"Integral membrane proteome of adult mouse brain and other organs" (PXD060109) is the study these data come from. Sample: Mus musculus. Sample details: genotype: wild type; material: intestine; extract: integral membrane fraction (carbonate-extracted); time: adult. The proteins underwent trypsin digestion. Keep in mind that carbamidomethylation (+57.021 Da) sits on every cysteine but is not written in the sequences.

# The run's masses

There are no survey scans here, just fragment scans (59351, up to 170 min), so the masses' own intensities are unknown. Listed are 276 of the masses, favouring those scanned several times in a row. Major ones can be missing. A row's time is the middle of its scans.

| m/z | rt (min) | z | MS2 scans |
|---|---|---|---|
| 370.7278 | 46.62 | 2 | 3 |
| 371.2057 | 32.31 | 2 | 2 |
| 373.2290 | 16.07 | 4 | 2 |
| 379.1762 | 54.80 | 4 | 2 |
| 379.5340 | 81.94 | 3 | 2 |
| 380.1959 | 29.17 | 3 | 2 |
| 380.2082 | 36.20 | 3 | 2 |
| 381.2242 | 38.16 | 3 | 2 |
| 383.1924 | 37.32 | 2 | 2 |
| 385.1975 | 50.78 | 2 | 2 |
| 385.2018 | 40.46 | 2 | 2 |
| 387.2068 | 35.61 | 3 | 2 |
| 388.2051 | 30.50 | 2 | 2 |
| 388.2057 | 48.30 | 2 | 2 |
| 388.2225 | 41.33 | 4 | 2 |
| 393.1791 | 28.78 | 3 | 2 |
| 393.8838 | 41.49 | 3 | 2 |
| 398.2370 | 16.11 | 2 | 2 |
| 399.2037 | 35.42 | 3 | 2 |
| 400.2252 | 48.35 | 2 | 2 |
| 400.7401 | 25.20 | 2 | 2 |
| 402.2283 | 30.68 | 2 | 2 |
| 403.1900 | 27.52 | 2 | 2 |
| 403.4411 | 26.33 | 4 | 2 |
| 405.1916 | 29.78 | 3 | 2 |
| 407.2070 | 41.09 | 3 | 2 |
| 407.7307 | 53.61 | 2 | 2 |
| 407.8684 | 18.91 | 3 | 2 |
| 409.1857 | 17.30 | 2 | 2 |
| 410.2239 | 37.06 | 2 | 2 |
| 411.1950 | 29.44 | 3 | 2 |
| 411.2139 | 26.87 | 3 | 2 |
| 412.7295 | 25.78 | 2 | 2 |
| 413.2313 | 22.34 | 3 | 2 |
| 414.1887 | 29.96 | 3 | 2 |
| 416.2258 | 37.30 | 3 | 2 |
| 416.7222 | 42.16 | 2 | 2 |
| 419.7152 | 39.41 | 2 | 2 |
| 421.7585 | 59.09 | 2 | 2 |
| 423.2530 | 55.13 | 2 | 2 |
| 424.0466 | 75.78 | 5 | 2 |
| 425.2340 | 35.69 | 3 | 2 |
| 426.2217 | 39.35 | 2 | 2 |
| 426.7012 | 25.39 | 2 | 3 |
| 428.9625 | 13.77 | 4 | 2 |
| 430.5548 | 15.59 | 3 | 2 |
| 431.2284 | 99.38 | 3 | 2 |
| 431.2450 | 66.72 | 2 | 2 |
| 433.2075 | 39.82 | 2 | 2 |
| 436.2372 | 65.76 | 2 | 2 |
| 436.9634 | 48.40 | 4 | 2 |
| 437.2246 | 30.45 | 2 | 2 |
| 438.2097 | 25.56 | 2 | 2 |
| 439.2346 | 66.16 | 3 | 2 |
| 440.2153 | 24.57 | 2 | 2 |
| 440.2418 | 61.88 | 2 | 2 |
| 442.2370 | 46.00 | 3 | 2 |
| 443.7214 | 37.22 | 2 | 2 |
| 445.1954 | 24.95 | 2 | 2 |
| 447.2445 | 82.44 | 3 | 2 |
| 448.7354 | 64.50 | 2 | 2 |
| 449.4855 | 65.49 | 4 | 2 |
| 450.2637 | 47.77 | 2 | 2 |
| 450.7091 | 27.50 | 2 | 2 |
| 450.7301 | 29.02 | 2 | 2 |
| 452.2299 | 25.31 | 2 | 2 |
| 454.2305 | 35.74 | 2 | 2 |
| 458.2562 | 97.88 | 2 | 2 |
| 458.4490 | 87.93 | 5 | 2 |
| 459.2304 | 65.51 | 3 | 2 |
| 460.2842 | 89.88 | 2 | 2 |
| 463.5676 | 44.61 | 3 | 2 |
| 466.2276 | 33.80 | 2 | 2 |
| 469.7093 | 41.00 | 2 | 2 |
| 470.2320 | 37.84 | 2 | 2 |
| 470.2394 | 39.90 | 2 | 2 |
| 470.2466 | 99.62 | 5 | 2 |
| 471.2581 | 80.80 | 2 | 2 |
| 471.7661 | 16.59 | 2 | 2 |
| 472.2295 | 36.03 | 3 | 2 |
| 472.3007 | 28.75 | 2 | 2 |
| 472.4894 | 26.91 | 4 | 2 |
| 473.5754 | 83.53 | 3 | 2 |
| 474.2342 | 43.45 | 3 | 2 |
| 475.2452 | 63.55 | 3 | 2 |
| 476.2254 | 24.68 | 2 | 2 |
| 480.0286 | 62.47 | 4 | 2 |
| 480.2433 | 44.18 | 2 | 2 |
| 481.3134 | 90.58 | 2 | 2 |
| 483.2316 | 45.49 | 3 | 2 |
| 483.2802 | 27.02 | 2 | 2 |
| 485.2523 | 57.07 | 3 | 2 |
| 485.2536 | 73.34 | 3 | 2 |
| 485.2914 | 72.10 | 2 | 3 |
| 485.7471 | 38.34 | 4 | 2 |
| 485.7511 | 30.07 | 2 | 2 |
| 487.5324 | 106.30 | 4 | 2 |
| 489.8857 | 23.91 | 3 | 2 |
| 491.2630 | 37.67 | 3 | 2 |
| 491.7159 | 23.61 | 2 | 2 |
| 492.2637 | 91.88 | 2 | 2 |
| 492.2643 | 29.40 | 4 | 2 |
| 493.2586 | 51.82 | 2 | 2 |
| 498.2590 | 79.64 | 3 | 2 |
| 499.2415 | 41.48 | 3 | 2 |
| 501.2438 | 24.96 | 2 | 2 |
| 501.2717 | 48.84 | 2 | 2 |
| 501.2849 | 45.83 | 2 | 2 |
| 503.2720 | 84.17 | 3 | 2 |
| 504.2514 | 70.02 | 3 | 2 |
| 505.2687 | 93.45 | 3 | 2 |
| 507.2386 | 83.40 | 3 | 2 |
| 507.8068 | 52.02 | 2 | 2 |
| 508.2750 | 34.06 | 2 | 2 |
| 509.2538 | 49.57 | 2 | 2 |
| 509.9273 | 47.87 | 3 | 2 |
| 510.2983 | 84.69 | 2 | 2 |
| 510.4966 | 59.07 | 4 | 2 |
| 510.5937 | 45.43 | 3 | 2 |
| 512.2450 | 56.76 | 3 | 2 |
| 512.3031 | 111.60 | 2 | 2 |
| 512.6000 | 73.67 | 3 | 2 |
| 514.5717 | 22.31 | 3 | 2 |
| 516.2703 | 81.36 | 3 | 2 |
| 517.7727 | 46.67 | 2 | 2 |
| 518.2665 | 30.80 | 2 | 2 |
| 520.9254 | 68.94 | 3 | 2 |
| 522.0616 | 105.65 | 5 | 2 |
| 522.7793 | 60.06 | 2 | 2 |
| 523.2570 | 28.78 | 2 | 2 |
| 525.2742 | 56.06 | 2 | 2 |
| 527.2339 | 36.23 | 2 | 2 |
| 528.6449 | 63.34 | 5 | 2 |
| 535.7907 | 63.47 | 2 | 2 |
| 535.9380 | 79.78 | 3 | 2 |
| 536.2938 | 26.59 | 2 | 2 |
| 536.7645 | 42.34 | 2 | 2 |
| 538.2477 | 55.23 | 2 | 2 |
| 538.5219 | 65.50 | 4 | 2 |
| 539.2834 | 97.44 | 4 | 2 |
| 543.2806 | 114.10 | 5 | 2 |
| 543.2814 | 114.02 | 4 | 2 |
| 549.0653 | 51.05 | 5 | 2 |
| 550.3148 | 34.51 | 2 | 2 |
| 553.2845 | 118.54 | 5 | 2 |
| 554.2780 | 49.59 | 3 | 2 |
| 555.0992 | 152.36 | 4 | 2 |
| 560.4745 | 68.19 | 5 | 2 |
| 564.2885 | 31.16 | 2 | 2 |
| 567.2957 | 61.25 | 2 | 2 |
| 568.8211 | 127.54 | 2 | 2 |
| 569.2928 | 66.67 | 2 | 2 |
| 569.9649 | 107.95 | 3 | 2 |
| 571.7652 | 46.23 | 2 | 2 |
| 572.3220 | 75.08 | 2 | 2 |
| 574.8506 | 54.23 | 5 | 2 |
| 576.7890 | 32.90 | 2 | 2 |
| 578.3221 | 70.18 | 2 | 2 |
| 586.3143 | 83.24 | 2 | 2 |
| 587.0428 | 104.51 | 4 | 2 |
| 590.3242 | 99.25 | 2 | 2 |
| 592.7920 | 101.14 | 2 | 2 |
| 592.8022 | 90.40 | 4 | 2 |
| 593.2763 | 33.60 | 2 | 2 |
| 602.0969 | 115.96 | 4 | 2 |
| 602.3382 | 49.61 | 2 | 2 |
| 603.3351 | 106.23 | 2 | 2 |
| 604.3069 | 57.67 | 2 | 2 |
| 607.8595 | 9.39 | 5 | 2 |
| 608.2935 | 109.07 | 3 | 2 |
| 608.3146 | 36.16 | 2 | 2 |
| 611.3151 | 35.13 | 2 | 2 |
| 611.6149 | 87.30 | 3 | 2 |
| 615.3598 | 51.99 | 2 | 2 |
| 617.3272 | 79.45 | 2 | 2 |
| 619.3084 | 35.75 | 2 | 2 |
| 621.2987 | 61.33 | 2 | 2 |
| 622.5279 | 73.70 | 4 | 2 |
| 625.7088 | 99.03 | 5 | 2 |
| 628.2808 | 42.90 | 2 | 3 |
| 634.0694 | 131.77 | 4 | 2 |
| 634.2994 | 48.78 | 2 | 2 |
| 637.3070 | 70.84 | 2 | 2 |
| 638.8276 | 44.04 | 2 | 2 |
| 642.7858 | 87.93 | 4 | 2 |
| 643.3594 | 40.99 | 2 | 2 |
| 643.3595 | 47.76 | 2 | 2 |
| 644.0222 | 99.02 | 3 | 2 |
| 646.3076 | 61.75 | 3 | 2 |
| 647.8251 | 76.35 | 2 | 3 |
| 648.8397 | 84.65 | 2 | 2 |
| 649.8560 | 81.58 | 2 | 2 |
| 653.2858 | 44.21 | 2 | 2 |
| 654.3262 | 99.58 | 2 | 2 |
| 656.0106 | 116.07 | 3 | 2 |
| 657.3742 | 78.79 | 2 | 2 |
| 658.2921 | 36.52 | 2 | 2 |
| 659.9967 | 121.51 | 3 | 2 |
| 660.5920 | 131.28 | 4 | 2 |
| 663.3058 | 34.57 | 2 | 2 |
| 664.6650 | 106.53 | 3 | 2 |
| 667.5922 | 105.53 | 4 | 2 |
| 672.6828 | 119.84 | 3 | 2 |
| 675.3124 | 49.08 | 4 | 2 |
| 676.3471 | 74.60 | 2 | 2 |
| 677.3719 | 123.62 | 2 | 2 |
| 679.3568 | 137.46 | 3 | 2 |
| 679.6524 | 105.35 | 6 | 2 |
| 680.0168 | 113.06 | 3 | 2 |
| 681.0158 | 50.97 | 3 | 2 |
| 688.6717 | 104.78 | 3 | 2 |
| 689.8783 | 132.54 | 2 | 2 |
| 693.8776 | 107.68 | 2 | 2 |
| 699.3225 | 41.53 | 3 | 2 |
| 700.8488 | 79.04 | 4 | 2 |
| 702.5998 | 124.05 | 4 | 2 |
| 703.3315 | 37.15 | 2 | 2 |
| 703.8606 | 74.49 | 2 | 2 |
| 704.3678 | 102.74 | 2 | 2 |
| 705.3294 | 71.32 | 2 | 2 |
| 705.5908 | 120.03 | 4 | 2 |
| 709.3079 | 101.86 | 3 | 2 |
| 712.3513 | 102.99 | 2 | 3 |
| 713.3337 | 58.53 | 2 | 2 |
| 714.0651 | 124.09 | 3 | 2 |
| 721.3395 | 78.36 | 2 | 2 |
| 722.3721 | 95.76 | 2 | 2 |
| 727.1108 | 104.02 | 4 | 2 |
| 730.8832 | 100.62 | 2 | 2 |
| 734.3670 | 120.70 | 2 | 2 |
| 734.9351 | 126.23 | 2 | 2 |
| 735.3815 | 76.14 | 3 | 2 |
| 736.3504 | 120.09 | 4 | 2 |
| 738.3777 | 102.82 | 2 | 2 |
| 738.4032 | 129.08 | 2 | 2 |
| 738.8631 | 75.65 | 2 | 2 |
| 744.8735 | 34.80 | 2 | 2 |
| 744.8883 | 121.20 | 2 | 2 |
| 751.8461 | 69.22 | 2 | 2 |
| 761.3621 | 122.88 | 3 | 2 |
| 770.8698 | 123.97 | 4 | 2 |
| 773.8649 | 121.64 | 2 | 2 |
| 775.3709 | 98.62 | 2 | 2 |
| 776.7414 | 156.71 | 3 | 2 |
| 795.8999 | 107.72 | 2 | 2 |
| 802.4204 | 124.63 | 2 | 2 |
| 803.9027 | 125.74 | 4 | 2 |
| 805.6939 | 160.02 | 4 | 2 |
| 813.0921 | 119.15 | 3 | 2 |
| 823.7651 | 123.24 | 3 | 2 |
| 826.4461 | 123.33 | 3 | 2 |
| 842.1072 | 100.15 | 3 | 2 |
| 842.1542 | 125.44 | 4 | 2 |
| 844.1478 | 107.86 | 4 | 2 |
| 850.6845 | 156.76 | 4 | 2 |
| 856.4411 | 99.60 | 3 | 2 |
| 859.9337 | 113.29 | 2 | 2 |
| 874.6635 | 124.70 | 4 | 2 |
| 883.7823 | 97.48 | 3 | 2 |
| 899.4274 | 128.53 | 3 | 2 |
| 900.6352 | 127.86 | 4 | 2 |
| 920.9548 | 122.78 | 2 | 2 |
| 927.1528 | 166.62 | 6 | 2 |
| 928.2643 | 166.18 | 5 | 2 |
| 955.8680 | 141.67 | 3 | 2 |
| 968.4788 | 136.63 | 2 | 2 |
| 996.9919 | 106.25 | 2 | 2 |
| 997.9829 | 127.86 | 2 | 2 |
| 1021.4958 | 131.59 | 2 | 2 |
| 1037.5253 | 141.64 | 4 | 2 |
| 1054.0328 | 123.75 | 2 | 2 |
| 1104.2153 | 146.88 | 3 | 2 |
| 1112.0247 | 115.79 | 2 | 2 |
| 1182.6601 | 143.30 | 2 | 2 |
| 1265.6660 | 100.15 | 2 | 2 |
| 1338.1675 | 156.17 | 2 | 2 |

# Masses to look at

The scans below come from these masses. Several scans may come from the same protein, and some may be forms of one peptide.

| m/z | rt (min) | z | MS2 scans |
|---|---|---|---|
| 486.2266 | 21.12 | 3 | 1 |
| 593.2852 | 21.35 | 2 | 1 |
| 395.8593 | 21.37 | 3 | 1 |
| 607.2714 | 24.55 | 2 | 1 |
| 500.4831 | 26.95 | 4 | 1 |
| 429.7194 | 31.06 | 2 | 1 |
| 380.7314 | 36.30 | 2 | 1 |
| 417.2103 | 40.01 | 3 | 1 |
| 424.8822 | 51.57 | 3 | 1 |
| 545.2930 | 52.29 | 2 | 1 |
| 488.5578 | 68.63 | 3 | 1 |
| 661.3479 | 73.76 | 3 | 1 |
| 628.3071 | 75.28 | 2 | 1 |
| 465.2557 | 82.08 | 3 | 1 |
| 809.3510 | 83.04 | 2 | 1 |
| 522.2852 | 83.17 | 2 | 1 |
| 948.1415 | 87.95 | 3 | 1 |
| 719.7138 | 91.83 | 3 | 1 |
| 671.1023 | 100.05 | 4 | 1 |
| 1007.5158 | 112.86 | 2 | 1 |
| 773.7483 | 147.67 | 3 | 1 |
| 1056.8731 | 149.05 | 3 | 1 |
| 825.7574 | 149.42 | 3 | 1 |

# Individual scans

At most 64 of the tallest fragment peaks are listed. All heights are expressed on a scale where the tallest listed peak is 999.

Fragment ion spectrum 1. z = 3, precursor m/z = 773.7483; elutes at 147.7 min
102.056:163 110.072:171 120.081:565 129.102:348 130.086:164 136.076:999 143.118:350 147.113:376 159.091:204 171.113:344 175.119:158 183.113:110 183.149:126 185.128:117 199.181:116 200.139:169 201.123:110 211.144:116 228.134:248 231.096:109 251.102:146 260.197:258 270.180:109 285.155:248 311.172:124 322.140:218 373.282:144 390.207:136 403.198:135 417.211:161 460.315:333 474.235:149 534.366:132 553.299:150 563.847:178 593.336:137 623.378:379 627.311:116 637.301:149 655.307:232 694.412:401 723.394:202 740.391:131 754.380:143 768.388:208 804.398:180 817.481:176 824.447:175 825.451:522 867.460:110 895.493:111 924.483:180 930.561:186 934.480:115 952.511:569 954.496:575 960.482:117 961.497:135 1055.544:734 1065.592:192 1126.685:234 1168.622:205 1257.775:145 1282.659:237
Ions assigned: 147.11 = y1; 260.20 = y2; 373.28 = y3; 460.32 = y4; 623.38 = y5; 694.41 = y6; 825.45 = y7; 954.50 = y8; 1055.54 = y9; 1168.62 = y10; 1282.66 = y11; 171.11 = b2; 655.31 = b6; 768.39 = b7; 867.46 = b8; 924.48 = b9; 129.10 = y1-H2O; 130.09 = y1-NH3; 824.45 = y15-NH3²⁺; 403.20 = b4-H2O; 637.30 = b6-H2O; 143.12 = a2; 627.31 = a6; 183.11 = int. SL-H2O; 185.13 = int. AI; 200.14 = int. IN-CO; 201.12 = int. SL; 228.13 = int. IN; 231.10 = int. TE; 251.10 = int. YS; 270.18 = int. IVG; 285.16 = int. GIN; 322.14 = int. SYA; 102.06 = immonium E; 136.08 = immonium Y
Best hit: LGYSYAIVGINLTEMAYSLLK
Est. probability: 99%

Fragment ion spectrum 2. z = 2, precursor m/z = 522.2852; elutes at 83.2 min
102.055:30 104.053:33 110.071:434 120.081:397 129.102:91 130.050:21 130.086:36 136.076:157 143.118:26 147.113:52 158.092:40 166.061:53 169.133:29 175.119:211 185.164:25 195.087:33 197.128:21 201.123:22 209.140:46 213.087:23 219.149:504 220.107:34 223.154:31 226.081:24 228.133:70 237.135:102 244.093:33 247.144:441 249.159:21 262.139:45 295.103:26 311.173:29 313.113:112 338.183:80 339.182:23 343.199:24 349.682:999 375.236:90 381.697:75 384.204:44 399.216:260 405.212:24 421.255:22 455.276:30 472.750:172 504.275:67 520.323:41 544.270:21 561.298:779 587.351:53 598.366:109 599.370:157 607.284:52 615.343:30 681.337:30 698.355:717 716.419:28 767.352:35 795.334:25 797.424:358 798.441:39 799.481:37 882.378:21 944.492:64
Ions assigned: 175.12 = y1; 797.42 = y7; 399.22 = y7²⁺; 944.49 = y8; 472.75 = y8²⁺; 247.14 = b2; 158.09 = y1-NH3; 219.15 = a2; 102.06 = immonium E; 110.07 = immonium H; 120.08 = immonium F
Best hit: VFLHEATAR
Est. probability: 75%

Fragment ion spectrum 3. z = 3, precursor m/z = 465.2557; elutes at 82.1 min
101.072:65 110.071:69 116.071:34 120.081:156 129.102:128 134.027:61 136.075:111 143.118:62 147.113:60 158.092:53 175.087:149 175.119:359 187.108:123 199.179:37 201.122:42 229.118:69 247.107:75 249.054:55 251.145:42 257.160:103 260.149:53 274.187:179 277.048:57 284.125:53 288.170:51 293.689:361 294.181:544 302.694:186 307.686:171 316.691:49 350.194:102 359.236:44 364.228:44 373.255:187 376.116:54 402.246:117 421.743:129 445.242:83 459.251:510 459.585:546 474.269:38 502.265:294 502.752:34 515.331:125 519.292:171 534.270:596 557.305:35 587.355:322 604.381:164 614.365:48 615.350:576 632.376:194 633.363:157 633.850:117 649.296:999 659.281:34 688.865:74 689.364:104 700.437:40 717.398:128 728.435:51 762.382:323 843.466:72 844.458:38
Ions assigned: 147.11 = y1; 519.29 = y4; 260.15 = y4²⁺; 632.38 = y5; 316.69 = y5²⁺; 762.38 = b8; 129.10 = y1-H2O; 502.27 = y4-NH3; 615.35 = y5-NH3; 101.07 = a2; 459.25 = prec-H2O³⁺; 120.08 = immonium F; 459.59 = prec-H2O³⁺ isotope
Best hit: GAFQSLTGLQMLK
Est. probability: 65%

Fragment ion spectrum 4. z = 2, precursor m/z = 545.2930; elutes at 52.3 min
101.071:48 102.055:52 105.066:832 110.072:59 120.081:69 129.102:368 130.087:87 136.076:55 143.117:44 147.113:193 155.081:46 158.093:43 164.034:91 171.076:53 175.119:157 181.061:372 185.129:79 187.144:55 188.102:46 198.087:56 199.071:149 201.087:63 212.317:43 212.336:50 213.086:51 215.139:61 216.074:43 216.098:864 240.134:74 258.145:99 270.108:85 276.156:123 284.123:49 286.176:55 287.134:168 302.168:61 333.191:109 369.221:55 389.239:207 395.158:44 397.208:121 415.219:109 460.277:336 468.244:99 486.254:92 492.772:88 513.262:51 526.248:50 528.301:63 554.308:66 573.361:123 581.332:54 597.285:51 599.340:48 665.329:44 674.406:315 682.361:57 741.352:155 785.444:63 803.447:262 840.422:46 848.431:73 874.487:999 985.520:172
Ions assigned: 147.11 = y1; 276.16 = y2; 389.24 = y3; 460.28 = y4; 573.36 = y5; 674.41 = y6; 803.45 = y7; 874.49 = y8; 216.10 = b2; 287.13 = b3; 129.10 = y1-H2O; 130.09 = y1-NH3; 258.15 = y2-H2O; 785.44 = y7-H2O; 985.52 = y9-NH3; 492.77 = y9-H2O²⁺; 198.09 = b2-H2O; 199.07 = b2-NH3; 270.11 = b3-NH3; 188.10 = a2; 185.13 = int. IA; 187.14 = int. TI-CO; 201.09 = int. AE; 215.14 = int. TI; 286.18 = int. TIA; 415.22 = int. AETI; 101.07 = immonium Q; 102.06 = immonium E
Best hit: SQAETIALEK
Est. probability: 99%
Likely co-fragmented peptide: RPSTSPDVLQGQPPR, 3+, precursor 545.63. Ions: 175.12 = y1; 369.22 = y3; 682.36 = y6; 741.35 = b7; 840.42 = b8

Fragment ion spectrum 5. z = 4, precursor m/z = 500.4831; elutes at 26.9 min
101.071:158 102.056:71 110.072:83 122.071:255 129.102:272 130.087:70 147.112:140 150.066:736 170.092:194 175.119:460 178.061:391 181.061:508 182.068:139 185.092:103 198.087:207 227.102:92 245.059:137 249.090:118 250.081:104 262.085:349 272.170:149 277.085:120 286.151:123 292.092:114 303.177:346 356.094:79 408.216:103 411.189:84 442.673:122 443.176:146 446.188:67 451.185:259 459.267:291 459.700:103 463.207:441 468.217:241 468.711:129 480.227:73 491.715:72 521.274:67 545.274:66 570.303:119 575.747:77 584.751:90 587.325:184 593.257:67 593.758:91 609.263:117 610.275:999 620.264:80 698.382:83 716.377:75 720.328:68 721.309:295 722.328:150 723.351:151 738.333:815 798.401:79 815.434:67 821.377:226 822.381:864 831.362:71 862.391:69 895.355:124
Ions assigned: 175.12 = y1; 303.18 = y2; 459.27 = y4; 587.33 = y5; 451.19 = b9²⁺; 593.76 = b12²⁺; 286.15 = y2-NH3; 570.30 = y5-NH3; 442.67 = b9-NH3²⁺; 584.75 = b12-H2O²⁺; 101.07 = immonium Q; 102.06 = immonium E; 110.07 = immonium H
Best hit: GSDHSSDKSPSTPEQGVQR
Est. probability: 90%

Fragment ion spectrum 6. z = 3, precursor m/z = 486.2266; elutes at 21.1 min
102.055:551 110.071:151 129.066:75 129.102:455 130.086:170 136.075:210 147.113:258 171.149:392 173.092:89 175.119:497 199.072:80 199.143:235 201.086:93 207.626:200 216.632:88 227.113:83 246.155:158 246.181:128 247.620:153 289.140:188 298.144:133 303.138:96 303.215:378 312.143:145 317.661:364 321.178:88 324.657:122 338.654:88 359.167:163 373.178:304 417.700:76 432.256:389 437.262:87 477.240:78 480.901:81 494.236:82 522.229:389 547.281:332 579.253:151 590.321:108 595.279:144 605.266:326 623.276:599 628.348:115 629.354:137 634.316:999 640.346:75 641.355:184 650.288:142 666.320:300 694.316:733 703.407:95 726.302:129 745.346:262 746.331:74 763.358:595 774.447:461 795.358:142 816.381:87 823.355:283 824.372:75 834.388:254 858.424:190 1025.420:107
Ions assigned: 175.12 = y1; 303.22 = y2; 432.26 = y3; 216.63 = y3²⁺; 547.28 = y4; 634.32 = y5; 317.66 = y5²⁺; 763.36 = y6; 834.39 = y7; 417.70 = y7²⁺; 359.17 = b3; 522.23 = b4; 623.28 = b5; 312.14 = b5²⁺; 694.32 = b6; 823.36 = b7; 1025.42 = b9; 207.63 = y3-H2O²⁺; 745.35 = y6-H2O; 746.33 = y6-NH3; 373.18 = y6-H2O²⁺; 816.38 = y7-H2O; 227.11 = b2-NH3; 605.27 = b5-H2O; 303.14 = b5-H2O²⁺; 338.65 = b6-H2O²⁺; 494.24 = a4; 595.28 = a5; 666.32 = a6; 795.36 = a7; 173.09 = int. TA; 201.09 = int. AE; 102.06 = immonium E; 136.08 = immonium Y
Best hit: SRDYTAESDEKR
Est. probability: 99%

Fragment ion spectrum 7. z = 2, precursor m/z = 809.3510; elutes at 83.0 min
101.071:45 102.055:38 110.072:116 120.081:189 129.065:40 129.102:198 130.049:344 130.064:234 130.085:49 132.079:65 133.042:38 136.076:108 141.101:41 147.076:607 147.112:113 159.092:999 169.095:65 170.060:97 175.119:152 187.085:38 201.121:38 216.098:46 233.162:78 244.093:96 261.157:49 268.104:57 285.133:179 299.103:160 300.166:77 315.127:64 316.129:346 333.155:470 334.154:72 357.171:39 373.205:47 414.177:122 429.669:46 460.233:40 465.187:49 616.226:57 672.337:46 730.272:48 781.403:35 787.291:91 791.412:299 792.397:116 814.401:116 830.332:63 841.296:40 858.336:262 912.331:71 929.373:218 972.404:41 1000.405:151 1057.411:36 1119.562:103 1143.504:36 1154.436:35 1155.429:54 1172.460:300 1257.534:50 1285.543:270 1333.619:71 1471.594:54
Ions assigned: 147.08 = y1; 333.16 = y2; 285.13 = b2; 414.18 = b3; 616.23 = b5; 730.27 = b6; 787.29 = b7; 858.34 = b8; 429.67 = b8²⁺; 929.37 = b9; 465.19 = b9²⁺; 1000.41 = b10; 1057.41 = b11; 1172.46 = b12; 1285.54 = b13; 1471.59 = b14; 129.07 = y1-H2O; 130.05 = y1-NH3; 316.13 = y2-NH3; 841.30 = b8-NH3; 912.33 = b9-NH3; 1154.44 = b12-H2O; 1155.43 = b12-NH3; 830.33 = a8; 972.40 = a10; 1257.53 = a13; 244.09 = int. AGD; 300.17 = int. LW; 315.13 = int. AAGD; 101.07 = immonium Q; 102.06 = immonium E; 110.07 = immonium H; 120.08 = immonium F; 159.09 = immonium W
Best hit: FHESDNGAAAGDLWQ
Est. probability: 99%

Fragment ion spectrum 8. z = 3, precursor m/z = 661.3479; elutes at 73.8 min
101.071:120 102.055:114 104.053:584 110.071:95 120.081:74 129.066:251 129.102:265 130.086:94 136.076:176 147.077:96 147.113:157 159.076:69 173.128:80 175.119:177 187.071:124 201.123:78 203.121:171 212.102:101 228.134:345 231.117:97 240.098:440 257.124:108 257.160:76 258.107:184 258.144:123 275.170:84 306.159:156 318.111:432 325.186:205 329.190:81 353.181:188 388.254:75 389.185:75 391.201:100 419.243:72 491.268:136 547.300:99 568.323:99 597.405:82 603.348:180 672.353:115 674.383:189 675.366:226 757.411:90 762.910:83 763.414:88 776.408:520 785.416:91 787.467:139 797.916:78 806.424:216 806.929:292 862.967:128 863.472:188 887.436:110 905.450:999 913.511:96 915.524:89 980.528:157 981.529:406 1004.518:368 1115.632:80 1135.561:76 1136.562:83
Ions assigned: 147.11 = y1; 275.17 = y2; 388.25 = y3; 603.35 = y5; 674.38 = y6; 787.47 = y7; 915.52 = y8; 1115.63 = y10; 762.91 = y14²⁺; 806.42 = y15²⁺; 862.97 = y16²⁺; 258.11 = b2; 129.10 = y1-H2O; 130.09 = y1-NH3; 257.16 = y2-H2O; 258.14 = y2-NH3; 675.37 = y12-NH3²⁺; 797.92 = y15-NH3²⁺; 240.10 = b2-H2O; 353.18 = b3-H2O; 102.06 = a1; 101.07 = immonium Q; 110.07 = immonium H; 763.41 = y14²⁺ isotope; 806.93 = y15²⁺ isotope; 863.47 = y16²⁺ isotope
Best hit: EQLSSANHSLQLASQIQK
Est. probability: 99%
Likely co-fragmented peptide: ADMVETQQLMR, 2+, precursor 661.32. Ions: 175.12 = y1; 187.07 = b2; 306.16 = y2; 318.11 = b3; 419.24 = y3; 547.30 = y4; 776.41 = y6; 905.45 = y7; 1004.52 = y8; 1135.56 = y9

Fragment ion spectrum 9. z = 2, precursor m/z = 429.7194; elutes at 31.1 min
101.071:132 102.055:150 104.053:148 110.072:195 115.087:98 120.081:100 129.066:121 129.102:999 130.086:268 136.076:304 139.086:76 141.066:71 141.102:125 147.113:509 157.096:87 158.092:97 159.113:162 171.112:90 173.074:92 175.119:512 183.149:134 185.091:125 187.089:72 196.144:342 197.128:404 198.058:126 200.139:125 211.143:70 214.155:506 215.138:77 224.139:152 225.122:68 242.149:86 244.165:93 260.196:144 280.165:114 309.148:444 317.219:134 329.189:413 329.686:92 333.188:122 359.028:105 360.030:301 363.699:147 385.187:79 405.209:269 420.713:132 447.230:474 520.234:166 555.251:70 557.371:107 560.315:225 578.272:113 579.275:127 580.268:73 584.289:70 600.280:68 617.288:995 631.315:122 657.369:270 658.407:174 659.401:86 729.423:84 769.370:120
Ions assigned: 175.12 = y1; 405.21 = y3; 520.23 = y4; 617.29 = y5; 309.15 = y5²⁺; 242.15 = b2; 158.09 = y1-NH3; 224.14 = b2-H2O; 225.12 = b2-NH3; 101.07 = a1; 214.16 = a2; 420.71 = prec-H2O²⁺; 102.06 = immonium E
Best hit: QLPDTER
Est. probability: 95%

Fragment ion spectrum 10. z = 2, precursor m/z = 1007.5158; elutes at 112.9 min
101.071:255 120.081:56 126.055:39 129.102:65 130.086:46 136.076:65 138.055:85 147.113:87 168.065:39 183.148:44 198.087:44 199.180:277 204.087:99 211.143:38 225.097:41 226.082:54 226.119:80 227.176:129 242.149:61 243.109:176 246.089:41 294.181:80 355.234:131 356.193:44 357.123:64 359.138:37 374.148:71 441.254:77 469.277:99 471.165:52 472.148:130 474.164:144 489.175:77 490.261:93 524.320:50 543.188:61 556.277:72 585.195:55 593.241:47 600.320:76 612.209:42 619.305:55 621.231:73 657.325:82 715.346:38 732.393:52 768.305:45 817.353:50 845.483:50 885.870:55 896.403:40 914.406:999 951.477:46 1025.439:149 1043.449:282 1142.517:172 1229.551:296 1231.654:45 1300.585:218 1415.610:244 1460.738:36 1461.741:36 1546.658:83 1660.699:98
Ions assigned: 147.11 = y1; 490.26 = y4; 619.31 = y5; 732.39 = y6; 1460.74 = y12; 211.14 = b2; 129.10 = y1-H2O; 130.09 = y1-NH3; 183.15 = a2; 101.07 = immonium Q; 1461.74 = y12 isotope
Best hit: LPQSQTEWAQLLESQQK
Est. probability: 90%

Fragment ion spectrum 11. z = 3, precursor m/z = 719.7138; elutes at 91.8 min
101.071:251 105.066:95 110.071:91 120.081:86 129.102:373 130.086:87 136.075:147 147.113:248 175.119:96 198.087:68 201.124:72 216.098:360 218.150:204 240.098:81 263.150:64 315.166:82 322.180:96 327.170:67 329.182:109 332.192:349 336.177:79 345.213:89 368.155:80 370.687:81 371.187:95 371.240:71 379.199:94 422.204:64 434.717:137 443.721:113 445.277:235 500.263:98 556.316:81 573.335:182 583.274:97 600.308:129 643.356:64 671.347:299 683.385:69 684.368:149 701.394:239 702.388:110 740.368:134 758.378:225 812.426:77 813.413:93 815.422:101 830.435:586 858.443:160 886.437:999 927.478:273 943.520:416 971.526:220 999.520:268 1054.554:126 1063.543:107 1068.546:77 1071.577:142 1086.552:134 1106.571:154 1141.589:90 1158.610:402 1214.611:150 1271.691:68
Ions assigned: 147.11 = y1; 218.15 = y2; 332.19 = y3; 445.28 = y4; 573.34 = y5; 701.39 = y6; 830.44 = y7; 943.52 = y8; 1071.58 = y9; 1158.61 = y10; 1271.69 = y11; 600.31 = b5; 671.35 = b6; 336.18 = b6²⁺; 758.38 = b7; 886.44 = b8; 443.72 = b8²⁺; 999.52 = b9; 500.26 = b9²⁺; 1086.55 = b10; 1214.61 = b11; 129.10 = y1-H2O; 130.09 = y1-NH3; 201.12 = y2-NH3; 315.17 = y3-NH3; 684.37 = y6-NH3; 812.43 = y7-H2O; 813.41 = y7-NH3; 1054.55 = y9-NH3; 1141.59 = y10-NH3; 327.17 = b6-H2O²⁺; 740.37 = b7-H2O; 370.69 = b7-H2O²⁺; 434.72 = b8-H2O²⁺; 1068.55 = b10-H2O; 371.24 = a3; 643.36 = a6; 858.44 = a8; 971.53 = a9; 198.09 = int. SQ-H2O; 216.10 = int. SQ; 329.18 = int. SQI; 101.07 = immonium Q
Best hit: LRENSASQISQLEQQLNAK
Est. probability: 99%

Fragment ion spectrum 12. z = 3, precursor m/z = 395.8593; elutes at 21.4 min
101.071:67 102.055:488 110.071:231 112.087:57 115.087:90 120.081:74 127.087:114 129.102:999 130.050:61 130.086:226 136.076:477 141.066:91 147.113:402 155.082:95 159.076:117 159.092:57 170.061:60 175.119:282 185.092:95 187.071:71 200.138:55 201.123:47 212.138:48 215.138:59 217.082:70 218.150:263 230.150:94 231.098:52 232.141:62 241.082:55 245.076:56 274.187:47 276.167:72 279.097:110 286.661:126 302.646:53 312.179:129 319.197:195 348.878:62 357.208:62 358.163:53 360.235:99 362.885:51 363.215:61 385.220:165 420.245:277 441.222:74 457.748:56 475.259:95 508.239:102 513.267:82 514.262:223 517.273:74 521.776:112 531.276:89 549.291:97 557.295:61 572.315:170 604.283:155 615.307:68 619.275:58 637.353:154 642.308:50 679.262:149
Ions assigned: 147.11 = y1; 218.15 = y2; 319.20 = y3; 420.25 = y4; 549.29 = y5; 230.15 = b2; 508.24 = b4; 129.10 = y1-H2O; 130.09 = y1-NH3; 200.14 = y2-H2O; 201.12 = y2-NH3; 531.28 = y5-H2O; 212.14 = b2-H2O; 619.28 = b5-H2O; 102.06 = immonium E; 136.08 = immonium Y
Best hit: TKYDEETTAK
Est. probability: 99%

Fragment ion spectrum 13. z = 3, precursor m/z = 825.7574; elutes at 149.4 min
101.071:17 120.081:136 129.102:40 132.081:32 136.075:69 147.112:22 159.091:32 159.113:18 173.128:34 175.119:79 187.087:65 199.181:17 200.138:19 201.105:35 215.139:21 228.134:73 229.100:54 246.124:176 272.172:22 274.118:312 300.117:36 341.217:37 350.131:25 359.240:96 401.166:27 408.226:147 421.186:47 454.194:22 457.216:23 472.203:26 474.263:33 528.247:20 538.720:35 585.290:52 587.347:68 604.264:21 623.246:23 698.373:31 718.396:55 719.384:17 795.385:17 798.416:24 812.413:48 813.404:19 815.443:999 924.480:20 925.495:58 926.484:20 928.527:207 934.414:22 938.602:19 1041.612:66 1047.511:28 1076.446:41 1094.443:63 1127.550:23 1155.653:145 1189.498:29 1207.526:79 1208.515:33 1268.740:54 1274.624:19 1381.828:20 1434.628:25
Ions assigned: 175.12 = y1; 359.24 = y3; 474.26 = y4; 587.35 = y5; 718.40 = y6; 815.44 = y7; 408.23 = y7²⁺; 928.53 = y8; 1041.61 = y9; 1155.65 = y10; 1268.74 = y11; 1381.83 = y12; 274.12 = b2; 421.19 = b3; 623.25 = b5; 1094.44 = b10; 1207.53 = b11; 798.42 = y7-NH3; 246.12 = a2; 200.14 = int. LN-CO; 201.11 = int. PM-CO; 228.13 = int. LN; 229.10 = int. PM; 300.12 = int. SDP; 341.22 = int. LLN; 401.17 = int. PSDT; 472.20 = int. PSDTA; 528.25 = int. PMLDA; 585.29 = int. PSDTAL; 120.08 = immonium F; 159.09 = immonium W
Best hit: SWFSDPSDTALLNLLPMLDALR
Est. probability: 99%

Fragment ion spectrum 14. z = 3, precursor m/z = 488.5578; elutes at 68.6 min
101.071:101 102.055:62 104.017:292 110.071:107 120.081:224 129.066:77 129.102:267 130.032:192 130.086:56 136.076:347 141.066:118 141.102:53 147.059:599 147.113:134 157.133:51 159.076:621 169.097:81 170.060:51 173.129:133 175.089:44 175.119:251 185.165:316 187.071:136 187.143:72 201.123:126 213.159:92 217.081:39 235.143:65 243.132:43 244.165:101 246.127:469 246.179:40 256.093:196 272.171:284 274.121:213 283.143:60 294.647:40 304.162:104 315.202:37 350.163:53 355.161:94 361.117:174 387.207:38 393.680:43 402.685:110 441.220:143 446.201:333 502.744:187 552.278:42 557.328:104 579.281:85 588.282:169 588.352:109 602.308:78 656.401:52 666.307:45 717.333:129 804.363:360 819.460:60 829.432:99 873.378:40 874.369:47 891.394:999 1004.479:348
Ions assigned: none made
Best hit: unknown

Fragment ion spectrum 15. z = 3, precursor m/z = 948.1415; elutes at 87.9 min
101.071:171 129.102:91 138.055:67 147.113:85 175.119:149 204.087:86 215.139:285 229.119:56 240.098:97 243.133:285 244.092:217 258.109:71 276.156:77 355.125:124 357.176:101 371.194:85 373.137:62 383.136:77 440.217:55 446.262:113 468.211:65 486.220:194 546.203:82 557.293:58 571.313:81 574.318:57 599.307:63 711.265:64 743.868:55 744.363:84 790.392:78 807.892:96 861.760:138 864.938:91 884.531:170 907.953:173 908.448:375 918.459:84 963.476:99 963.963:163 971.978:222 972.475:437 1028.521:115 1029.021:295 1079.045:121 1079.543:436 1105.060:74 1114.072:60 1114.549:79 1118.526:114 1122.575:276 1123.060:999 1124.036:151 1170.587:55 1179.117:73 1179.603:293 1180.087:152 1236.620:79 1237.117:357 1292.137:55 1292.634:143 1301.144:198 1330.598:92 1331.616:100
Ions assigned: 147.11 = y1; 276.16 = y2; 446.26 = y4; 574.32 = y5; 790.39 = y7; 918.46 = y9; 1118.53 = y11; 1330.60 = y13; 743.87 = y14²⁺; 807.89 = y15²⁺; 907.95 = y17²⁺; 971.98 = y18²⁺; 1079.05 = y20²⁺; 1122.58 = y21²⁺; 1179.12 = y22²⁺; 1236.62 = y23²⁺; 243.13 = b2; 371.19 = b3; 486.22 = b4; 599.31 = b5; 1028.52 = b9; 129.10 = y1-H2O; 557.29 = y5-NH3; 963.48 = y18-NH3²⁺; 1170.59 = y22-NH3²⁺; 1292.14 = y24-NH3²⁺; 468.21 = b4-H2O; 215.14 = a2; 571.31 = a5; 240.10 = int. AEG-H2O; 258.11 = int. AEG; 355.13 = int. EQD-H2O; 357.18 = int. QDL; 373.14 = int. EQD; 101.07 = immonium Q; 744.36 = y14²⁺ isotope; 908.45 = y17²⁺ isotope; 972.48 = y18²⁺ isotope; 1292.63 = y24-NH3²⁺ isotope
Best hit: LEQDLSTIQSIQRPDAEGASEQGLEK
Est. probability: 99%

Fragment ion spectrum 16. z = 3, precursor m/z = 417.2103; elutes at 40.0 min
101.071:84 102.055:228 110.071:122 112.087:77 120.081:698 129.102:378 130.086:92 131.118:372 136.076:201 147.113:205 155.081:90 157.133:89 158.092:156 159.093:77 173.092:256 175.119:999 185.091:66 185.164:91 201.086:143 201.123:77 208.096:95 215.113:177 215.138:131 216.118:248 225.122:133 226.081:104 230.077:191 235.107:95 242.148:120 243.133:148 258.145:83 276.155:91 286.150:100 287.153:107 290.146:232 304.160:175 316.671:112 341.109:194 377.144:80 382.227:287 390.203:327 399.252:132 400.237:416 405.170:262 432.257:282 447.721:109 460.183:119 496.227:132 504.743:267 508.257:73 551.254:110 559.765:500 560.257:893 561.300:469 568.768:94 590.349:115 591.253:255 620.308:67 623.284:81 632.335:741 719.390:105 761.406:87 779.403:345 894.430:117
Ions assigned: 175.12 = y1; 304.16 = y2; 432.26 = y3; 561.30 = y4; 632.34 = y5; 316.67 = y5²⁺; 779.40 = y6; 390.20 = y6²⁺; 894.43 = y7; 447.72 = y7²⁺; 504.74 = y8²⁺; 568.77 = y9²⁺; 242.15 = b2; 158.09 = y1-NH3; 286.15 = y2-H2O; 496.23 = y8-NH3²⁺; 559.77 = y9-H2O²⁺; 560.26 = y9-NH3²⁺; 225.12 = b2-NH3; 173.09 = int. AE-CO; 201.09 = int. AE; 230.08 = int. ND; 258.15 = int. EK; 377.14 = int. NDF; 101.07 = immonium Q; 102.06 = immonium E; 112.09 = immonium R-NH3; 120.08 = immonium F
Best hit: LQNDFAEKER
Est. probability: 99%

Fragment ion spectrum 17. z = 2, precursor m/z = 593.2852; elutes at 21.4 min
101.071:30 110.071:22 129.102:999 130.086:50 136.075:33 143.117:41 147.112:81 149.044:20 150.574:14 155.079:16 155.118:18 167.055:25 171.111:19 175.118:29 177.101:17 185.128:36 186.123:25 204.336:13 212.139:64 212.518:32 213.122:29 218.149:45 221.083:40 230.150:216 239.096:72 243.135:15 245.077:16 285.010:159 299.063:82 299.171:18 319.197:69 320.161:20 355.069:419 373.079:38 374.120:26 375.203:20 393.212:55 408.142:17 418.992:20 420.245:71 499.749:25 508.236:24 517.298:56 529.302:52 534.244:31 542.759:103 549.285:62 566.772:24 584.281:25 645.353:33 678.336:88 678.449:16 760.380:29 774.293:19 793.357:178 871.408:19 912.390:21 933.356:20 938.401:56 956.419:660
Same neutral mass as scan 12, at another charge and at about the same time. Shared peaks include that scan's b2, b4, y1, y2, y3, y4 and y5.
Ions assigned: 147.11 = y1; 218.15 = y2; 319.20 = y3; 420.25 = y4; 549.29 = y5; 678.34 = y6; 793.36 = y7; 956.42 = y8; 542.76 = y9²⁺; 230.15 = b2; 393.21 = b3; 508.24 = b4; 129.10 = y1-H2O; 130.09 = y1-NH3; 938.40 = y8-H2O; 534.24 = y9-NH3²⁺; 212.14 = b2-H2O; 213.12 = b2-NH3; 375.20 = b3-H2O; 584.28 = prec-H2O²⁺; 245.08 = int. DE; 374.12 = int. DEE; 408.14 = int. YDE; 136.08 = immonium Y
Best hit: TKYDEETTAK
Est. probability: 99%

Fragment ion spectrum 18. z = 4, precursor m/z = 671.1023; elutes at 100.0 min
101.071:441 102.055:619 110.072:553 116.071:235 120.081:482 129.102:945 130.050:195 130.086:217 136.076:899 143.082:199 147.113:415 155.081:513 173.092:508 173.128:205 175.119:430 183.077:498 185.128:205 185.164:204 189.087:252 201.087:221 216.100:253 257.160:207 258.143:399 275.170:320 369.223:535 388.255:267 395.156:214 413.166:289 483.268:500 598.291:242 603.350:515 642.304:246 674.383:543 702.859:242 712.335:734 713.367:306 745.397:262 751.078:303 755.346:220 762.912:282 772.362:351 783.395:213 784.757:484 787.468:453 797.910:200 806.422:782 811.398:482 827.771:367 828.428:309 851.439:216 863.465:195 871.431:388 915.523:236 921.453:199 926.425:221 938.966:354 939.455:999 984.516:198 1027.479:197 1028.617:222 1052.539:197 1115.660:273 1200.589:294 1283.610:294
Against scan 8, the neutral mass is about 699.36 Da heavier. The peaks in common include scan 8's y2, y3, y5, y6, y7, y8, y14²⁺ and y15²⁺.
Ions assigned: 147.11 = y1; 275.17 = y2; 388.26 = y3; 603.35 = y5; 674.38 = y6; 787.47 = y7; 915.52 = y8; 1028.62 = y9; 1115.66 = y10; 762.91 = y14²⁺; 806.42 = y15²⁺; 751.08 = y20³⁺; 784.76 = y21³⁺; 827.77 = y22³⁺; 851.44 = y23³⁺; 201.09 = b2; 129.10 = y1-H2O; 130.09 = y1-NH3; 257.16 = y2-H2O; 258.14 = y2-NH3; 797.91 = y15-NH3²⁺; 183.08 = b2-H2O; 413.17 = b4-H2O; 811.40 = b7-H2O; 939.46 = b8-H2O; 1052.54 = b9-H2O; 938.97 = b17-H2O²⁺; 102.06 = a1; 173.09 = a2; 185.13 = int. LA; 216.10 = int. SQ; 101.07 = immonium Q; 110.07 = immonium H
Best hit: EAETLREQLSSANHSLQLASQIQK
Est. probability: 99%

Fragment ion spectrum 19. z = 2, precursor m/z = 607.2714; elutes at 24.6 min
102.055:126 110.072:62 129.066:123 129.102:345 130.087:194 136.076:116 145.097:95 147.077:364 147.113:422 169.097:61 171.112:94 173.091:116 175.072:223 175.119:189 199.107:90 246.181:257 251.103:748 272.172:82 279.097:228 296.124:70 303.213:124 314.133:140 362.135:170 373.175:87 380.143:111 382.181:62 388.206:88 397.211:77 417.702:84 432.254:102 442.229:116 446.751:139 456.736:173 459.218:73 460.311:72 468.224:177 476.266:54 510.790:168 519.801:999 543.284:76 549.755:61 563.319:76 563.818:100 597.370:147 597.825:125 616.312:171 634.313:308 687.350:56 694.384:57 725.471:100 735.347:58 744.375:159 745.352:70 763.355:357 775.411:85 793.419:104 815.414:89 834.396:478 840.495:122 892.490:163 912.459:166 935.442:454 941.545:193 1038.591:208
Against scan 6, the neutral mass is about 243.13 Da lighter. The peaks in common include that scan's y1, y2, y3, y5, y6, y7 and y7²⁺. Shifted by that mass: that scan's b4 to 279.10 (b2 here), b5 to 380.14 (b3 here).
Ions assigned: 175.12 = y1; 303.21 = y2; 432.25 = y3; 634.31 = y5; 763.36 = y6; 382.18 = y6²⁺; 834.40 = y7; 417.70 = y7²⁺; 935.44 = y8; 468.22 = y8²⁺; 549.76 = y9²⁺; 279.10 = b2; 380.14 = b3; 745.35 = y6-H2O; 373.18 = y6-H2O²⁺; 459.22 = y8-H2O²⁺; 362.14 = b3-H2O; 251.10 = a2; 102.06 = immonium E; 136.08 = immonium Y
Best hit: DYTAESDEKR
Est. probability: 99%
Likely co-fragmented peptide: SSPTDKHTLVK, 2+, precursor 606.83. Ions: 147.11 = y1; 175.07 = b2; 246.18 = y2; 460.31 = y4; 597.37 = y5; 840.50 = y7; 941.55 = y8; 1038.59 = y9

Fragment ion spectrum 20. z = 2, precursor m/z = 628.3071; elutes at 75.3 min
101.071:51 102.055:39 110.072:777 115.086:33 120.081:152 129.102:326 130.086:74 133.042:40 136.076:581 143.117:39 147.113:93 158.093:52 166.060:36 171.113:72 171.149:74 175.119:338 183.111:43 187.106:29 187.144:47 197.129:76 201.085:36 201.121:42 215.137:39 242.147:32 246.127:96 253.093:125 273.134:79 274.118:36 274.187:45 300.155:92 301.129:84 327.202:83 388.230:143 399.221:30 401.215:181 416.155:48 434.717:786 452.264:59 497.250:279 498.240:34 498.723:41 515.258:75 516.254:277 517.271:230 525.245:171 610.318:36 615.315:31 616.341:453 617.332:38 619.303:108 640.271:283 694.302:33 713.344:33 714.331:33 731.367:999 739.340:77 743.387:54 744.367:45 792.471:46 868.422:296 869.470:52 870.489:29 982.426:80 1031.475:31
Ions assigned: 175.12 = y1; 274.19 = y2; 388.23 = y3; 517.27 = y4; 616.34 = y5; 731.37 = y6; 868.42 = y7; 434.72 = y7²⁺; 516.25 = y8²⁺; 525.25 = b4; 640.27 = b5; 739.34 = b6; 982.43 = b8; 158.09 = y1-NH3; 197.13 = a2; 497.25 = a4; 619.30 = prec-H2O²⁺; 253.09 = int. HD; 273.13 = int. YH-CO; 301.13 = int. YH; 416.16 = int. YHD; 101.07 = immonium Q; 102.06 = immonium E; 110.07 = immonium H; 136.08 = immonium Y
Best hit: [Gln->pyro-Glu]-QLYHDVENVR
Est. probability: 99%

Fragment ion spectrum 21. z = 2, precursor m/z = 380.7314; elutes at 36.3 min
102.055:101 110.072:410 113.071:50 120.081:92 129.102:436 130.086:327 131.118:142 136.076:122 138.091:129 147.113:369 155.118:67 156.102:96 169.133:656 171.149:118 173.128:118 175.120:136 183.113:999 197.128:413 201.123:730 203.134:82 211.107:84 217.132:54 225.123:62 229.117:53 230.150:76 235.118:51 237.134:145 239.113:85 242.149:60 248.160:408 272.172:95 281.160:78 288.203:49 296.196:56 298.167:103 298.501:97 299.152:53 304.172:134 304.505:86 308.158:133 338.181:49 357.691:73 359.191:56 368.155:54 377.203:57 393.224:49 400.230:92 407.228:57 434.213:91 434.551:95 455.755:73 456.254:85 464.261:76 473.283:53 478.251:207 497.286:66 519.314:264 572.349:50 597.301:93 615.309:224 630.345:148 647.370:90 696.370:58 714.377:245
Ions assigned: 147.11 = y1; 248.16 = y2; 519.31 = y5; 647.37 = y6; 242.15 = b2; 129.10 = y1-H2O; 130.09 = y1-NH3; 230.15 = y2-H2O; 630.35 = y6-NH3; 225.12 = b2-NH3
Best hit: LQASLTK
Est. probability: 95%
Likely co-fragmented peptide: EVPVVHTETK, 3+, precursor 380.21. Ions: 229.12 = b2; 377.20 = y3; 478.25 = y4; 615.31 = y5; 714.38 = y6

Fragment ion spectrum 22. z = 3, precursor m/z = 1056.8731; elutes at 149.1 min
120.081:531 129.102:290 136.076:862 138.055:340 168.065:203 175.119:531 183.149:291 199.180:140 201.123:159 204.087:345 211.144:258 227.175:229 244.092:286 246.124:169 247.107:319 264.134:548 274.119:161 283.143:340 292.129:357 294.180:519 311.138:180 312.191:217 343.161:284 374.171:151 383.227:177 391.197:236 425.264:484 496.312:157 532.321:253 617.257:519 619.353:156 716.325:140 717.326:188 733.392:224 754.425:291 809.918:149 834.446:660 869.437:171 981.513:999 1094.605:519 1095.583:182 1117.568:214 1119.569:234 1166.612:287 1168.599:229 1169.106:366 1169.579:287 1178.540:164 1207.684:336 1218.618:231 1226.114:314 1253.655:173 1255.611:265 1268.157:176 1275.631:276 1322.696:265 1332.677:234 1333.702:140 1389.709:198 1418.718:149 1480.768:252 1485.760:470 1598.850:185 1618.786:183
Ions assigned: 175.12 = y1; 532.32 = y4; 619.35 = y5; 733.39 = y6; 834.45 = y7; 981.51 = y8; 1094.61 = y9; 1207.68 = y10; 1322.70 = y11; 1485.76 = y12; 1598.85 = y13; 1268.16 = y21²⁺; 1332.68 = y22²⁺; 1389.71 = y23²⁺; 292.13 = b2; 391.20 = b3; 1218.62 = b20²⁺; 1275.63 = b21²⁺; 274.12 = b2-H2O; 374.17 = b3-NH3; 617.26 = b5-NH3; 716.33 = b6-NH3; 264.13 = a2; 199.18 = int. LL-CO; 227.18 = int. LL; 244.09 = int. NE; 343.16 = int. VNE; 120.08 = immonium F; 136.08 = immonium Y
Best hit: QYVNEVFNFSVDKLYDLLFTNSPFLR
Est. probability: 99%

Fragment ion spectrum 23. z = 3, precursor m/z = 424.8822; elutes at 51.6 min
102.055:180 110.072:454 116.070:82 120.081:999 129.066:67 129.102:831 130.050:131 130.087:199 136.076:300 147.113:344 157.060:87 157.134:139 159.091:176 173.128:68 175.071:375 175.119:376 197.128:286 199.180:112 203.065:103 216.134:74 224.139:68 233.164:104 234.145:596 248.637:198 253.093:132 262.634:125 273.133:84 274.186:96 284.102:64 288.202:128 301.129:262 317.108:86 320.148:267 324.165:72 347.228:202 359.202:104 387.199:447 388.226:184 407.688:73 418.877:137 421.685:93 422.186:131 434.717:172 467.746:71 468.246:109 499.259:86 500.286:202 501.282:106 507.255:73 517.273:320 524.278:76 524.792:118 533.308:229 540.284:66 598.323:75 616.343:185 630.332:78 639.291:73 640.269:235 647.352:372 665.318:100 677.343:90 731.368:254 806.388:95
Relative to scan 20, this peptide measures about 17.03 Da heavier. The peaks in common include that scan's y1, y2, y3, y4, y5, y6 and y7²⁺.
Ions assigned: 175.12 = y1; 274.19 = y2; 388.23 = y3; 517.27 = y4; 616.34 = y5; 731.37 = y6; 434.72 = y7²⁺; 499.26 = y4-H2O; 224.14 = b2-H2O; 387.20 = b3-H2O; 262.63 = b4-H2O²⁺; 639.29 = b5-H2O; 640.27 = b5-NH3; 320.15 = b5-H2O²⁺; 418.88 = prec-H2O³⁺; 102.06 = immonium E; 110.07 = immonium H; 136.08 = immonium Y
Best hit: QLYHDVENVR
Est. probability: 99%
Likely co-fragmented peptide: RTELFLKEHDHLR, 4+, precursor 424.23. Ions: 288.20 = y2; 500.29 = b4; 540.28 = y4; 647.35 = b5; 677.34 = y5; 806.39 = y6

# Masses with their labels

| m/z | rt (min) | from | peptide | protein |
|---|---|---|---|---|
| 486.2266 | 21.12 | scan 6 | SRDYTAESDEKR | Gramd1b |
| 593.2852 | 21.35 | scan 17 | TKYDEETTAK | Cux1 |
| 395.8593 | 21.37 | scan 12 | TKYDEETTAK | Cux1 |
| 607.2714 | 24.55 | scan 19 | DYTAESDEKR | Gramd1b |
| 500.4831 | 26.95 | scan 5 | GSDHSSDKSPSTPEQGVQR | Gramd1b |
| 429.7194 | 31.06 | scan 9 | QLPDTER | Gramd1b |
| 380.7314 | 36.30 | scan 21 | LQASLTK | Cux1 |
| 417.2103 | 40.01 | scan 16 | LQNDFAEKER | Cux1 |
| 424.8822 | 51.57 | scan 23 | QLYHDVENVR | Elmod2 |
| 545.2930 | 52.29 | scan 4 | SQAETIALEK | Cux1 |
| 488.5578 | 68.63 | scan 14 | not assigned | - |
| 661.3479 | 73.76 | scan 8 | EQLSSANHSLQLASQIQK | Cux1 |
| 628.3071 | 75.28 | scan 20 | [Gln->pyro-Glu]-QLYHDVENVR | Elmod2 |
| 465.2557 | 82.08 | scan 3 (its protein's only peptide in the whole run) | GAFQSLTGLQMLK (uncertain) | Cpn2, if the peptide is right (rests on one peptide) |
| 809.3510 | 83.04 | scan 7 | FHESDNGAAAGDLWQ | Cux1 |
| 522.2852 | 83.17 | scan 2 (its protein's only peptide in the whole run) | VFLHEATAR (uncertain) | Srebf1, if the peptide is right (rests on one peptide) |
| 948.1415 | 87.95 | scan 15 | LEQDLSTIQSIQRPDAEGASEQGLEK | Cux1 |
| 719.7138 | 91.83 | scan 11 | LRENSASQISQLEQQLNAK | Cux1 |
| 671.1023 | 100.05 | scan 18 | EAETLREQLSSANHSLQLASQIQK | Cux1 |
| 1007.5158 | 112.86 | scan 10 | LPQSQTEWAQLLESQQK | Gramd1b |
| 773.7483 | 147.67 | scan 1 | LGYSYAIVGINLTEMAYSLLK | Elmod2 |
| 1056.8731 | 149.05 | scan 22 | QYVNEVFNFSVDKLYDLLFTNSPFLR | Gramd1b |
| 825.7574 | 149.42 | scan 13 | SWFSDPSDTALLNLLPMLDALR | Ctdnep1 |

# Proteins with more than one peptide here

- Scans 1, 20 and 23: 2 peptides of ELMO domain-containing protein 2 (Elmod2, Q8BGF6). These scans cover residues 107-116 and 200-220 of its 293 residues.
- Scans 4, 7, 8, 11, 12, 15, 16, 17, 18 and 21: 9 peptides of Protein CASP (Cux1, P70403). These scans cover residues 166-175, 179-188, 227-236, 260-283, 320-345, 445-470 and 664-678 of its 678 residues.
- Scans 5, 6, 9, 10, 19 and 22: 6 peptides of Protein Aster-B (Gramd1b, Q80TI0). These scans cover residues 45-63, 104-110, 375-400, 671-687 and 723-734 of its 738 residues.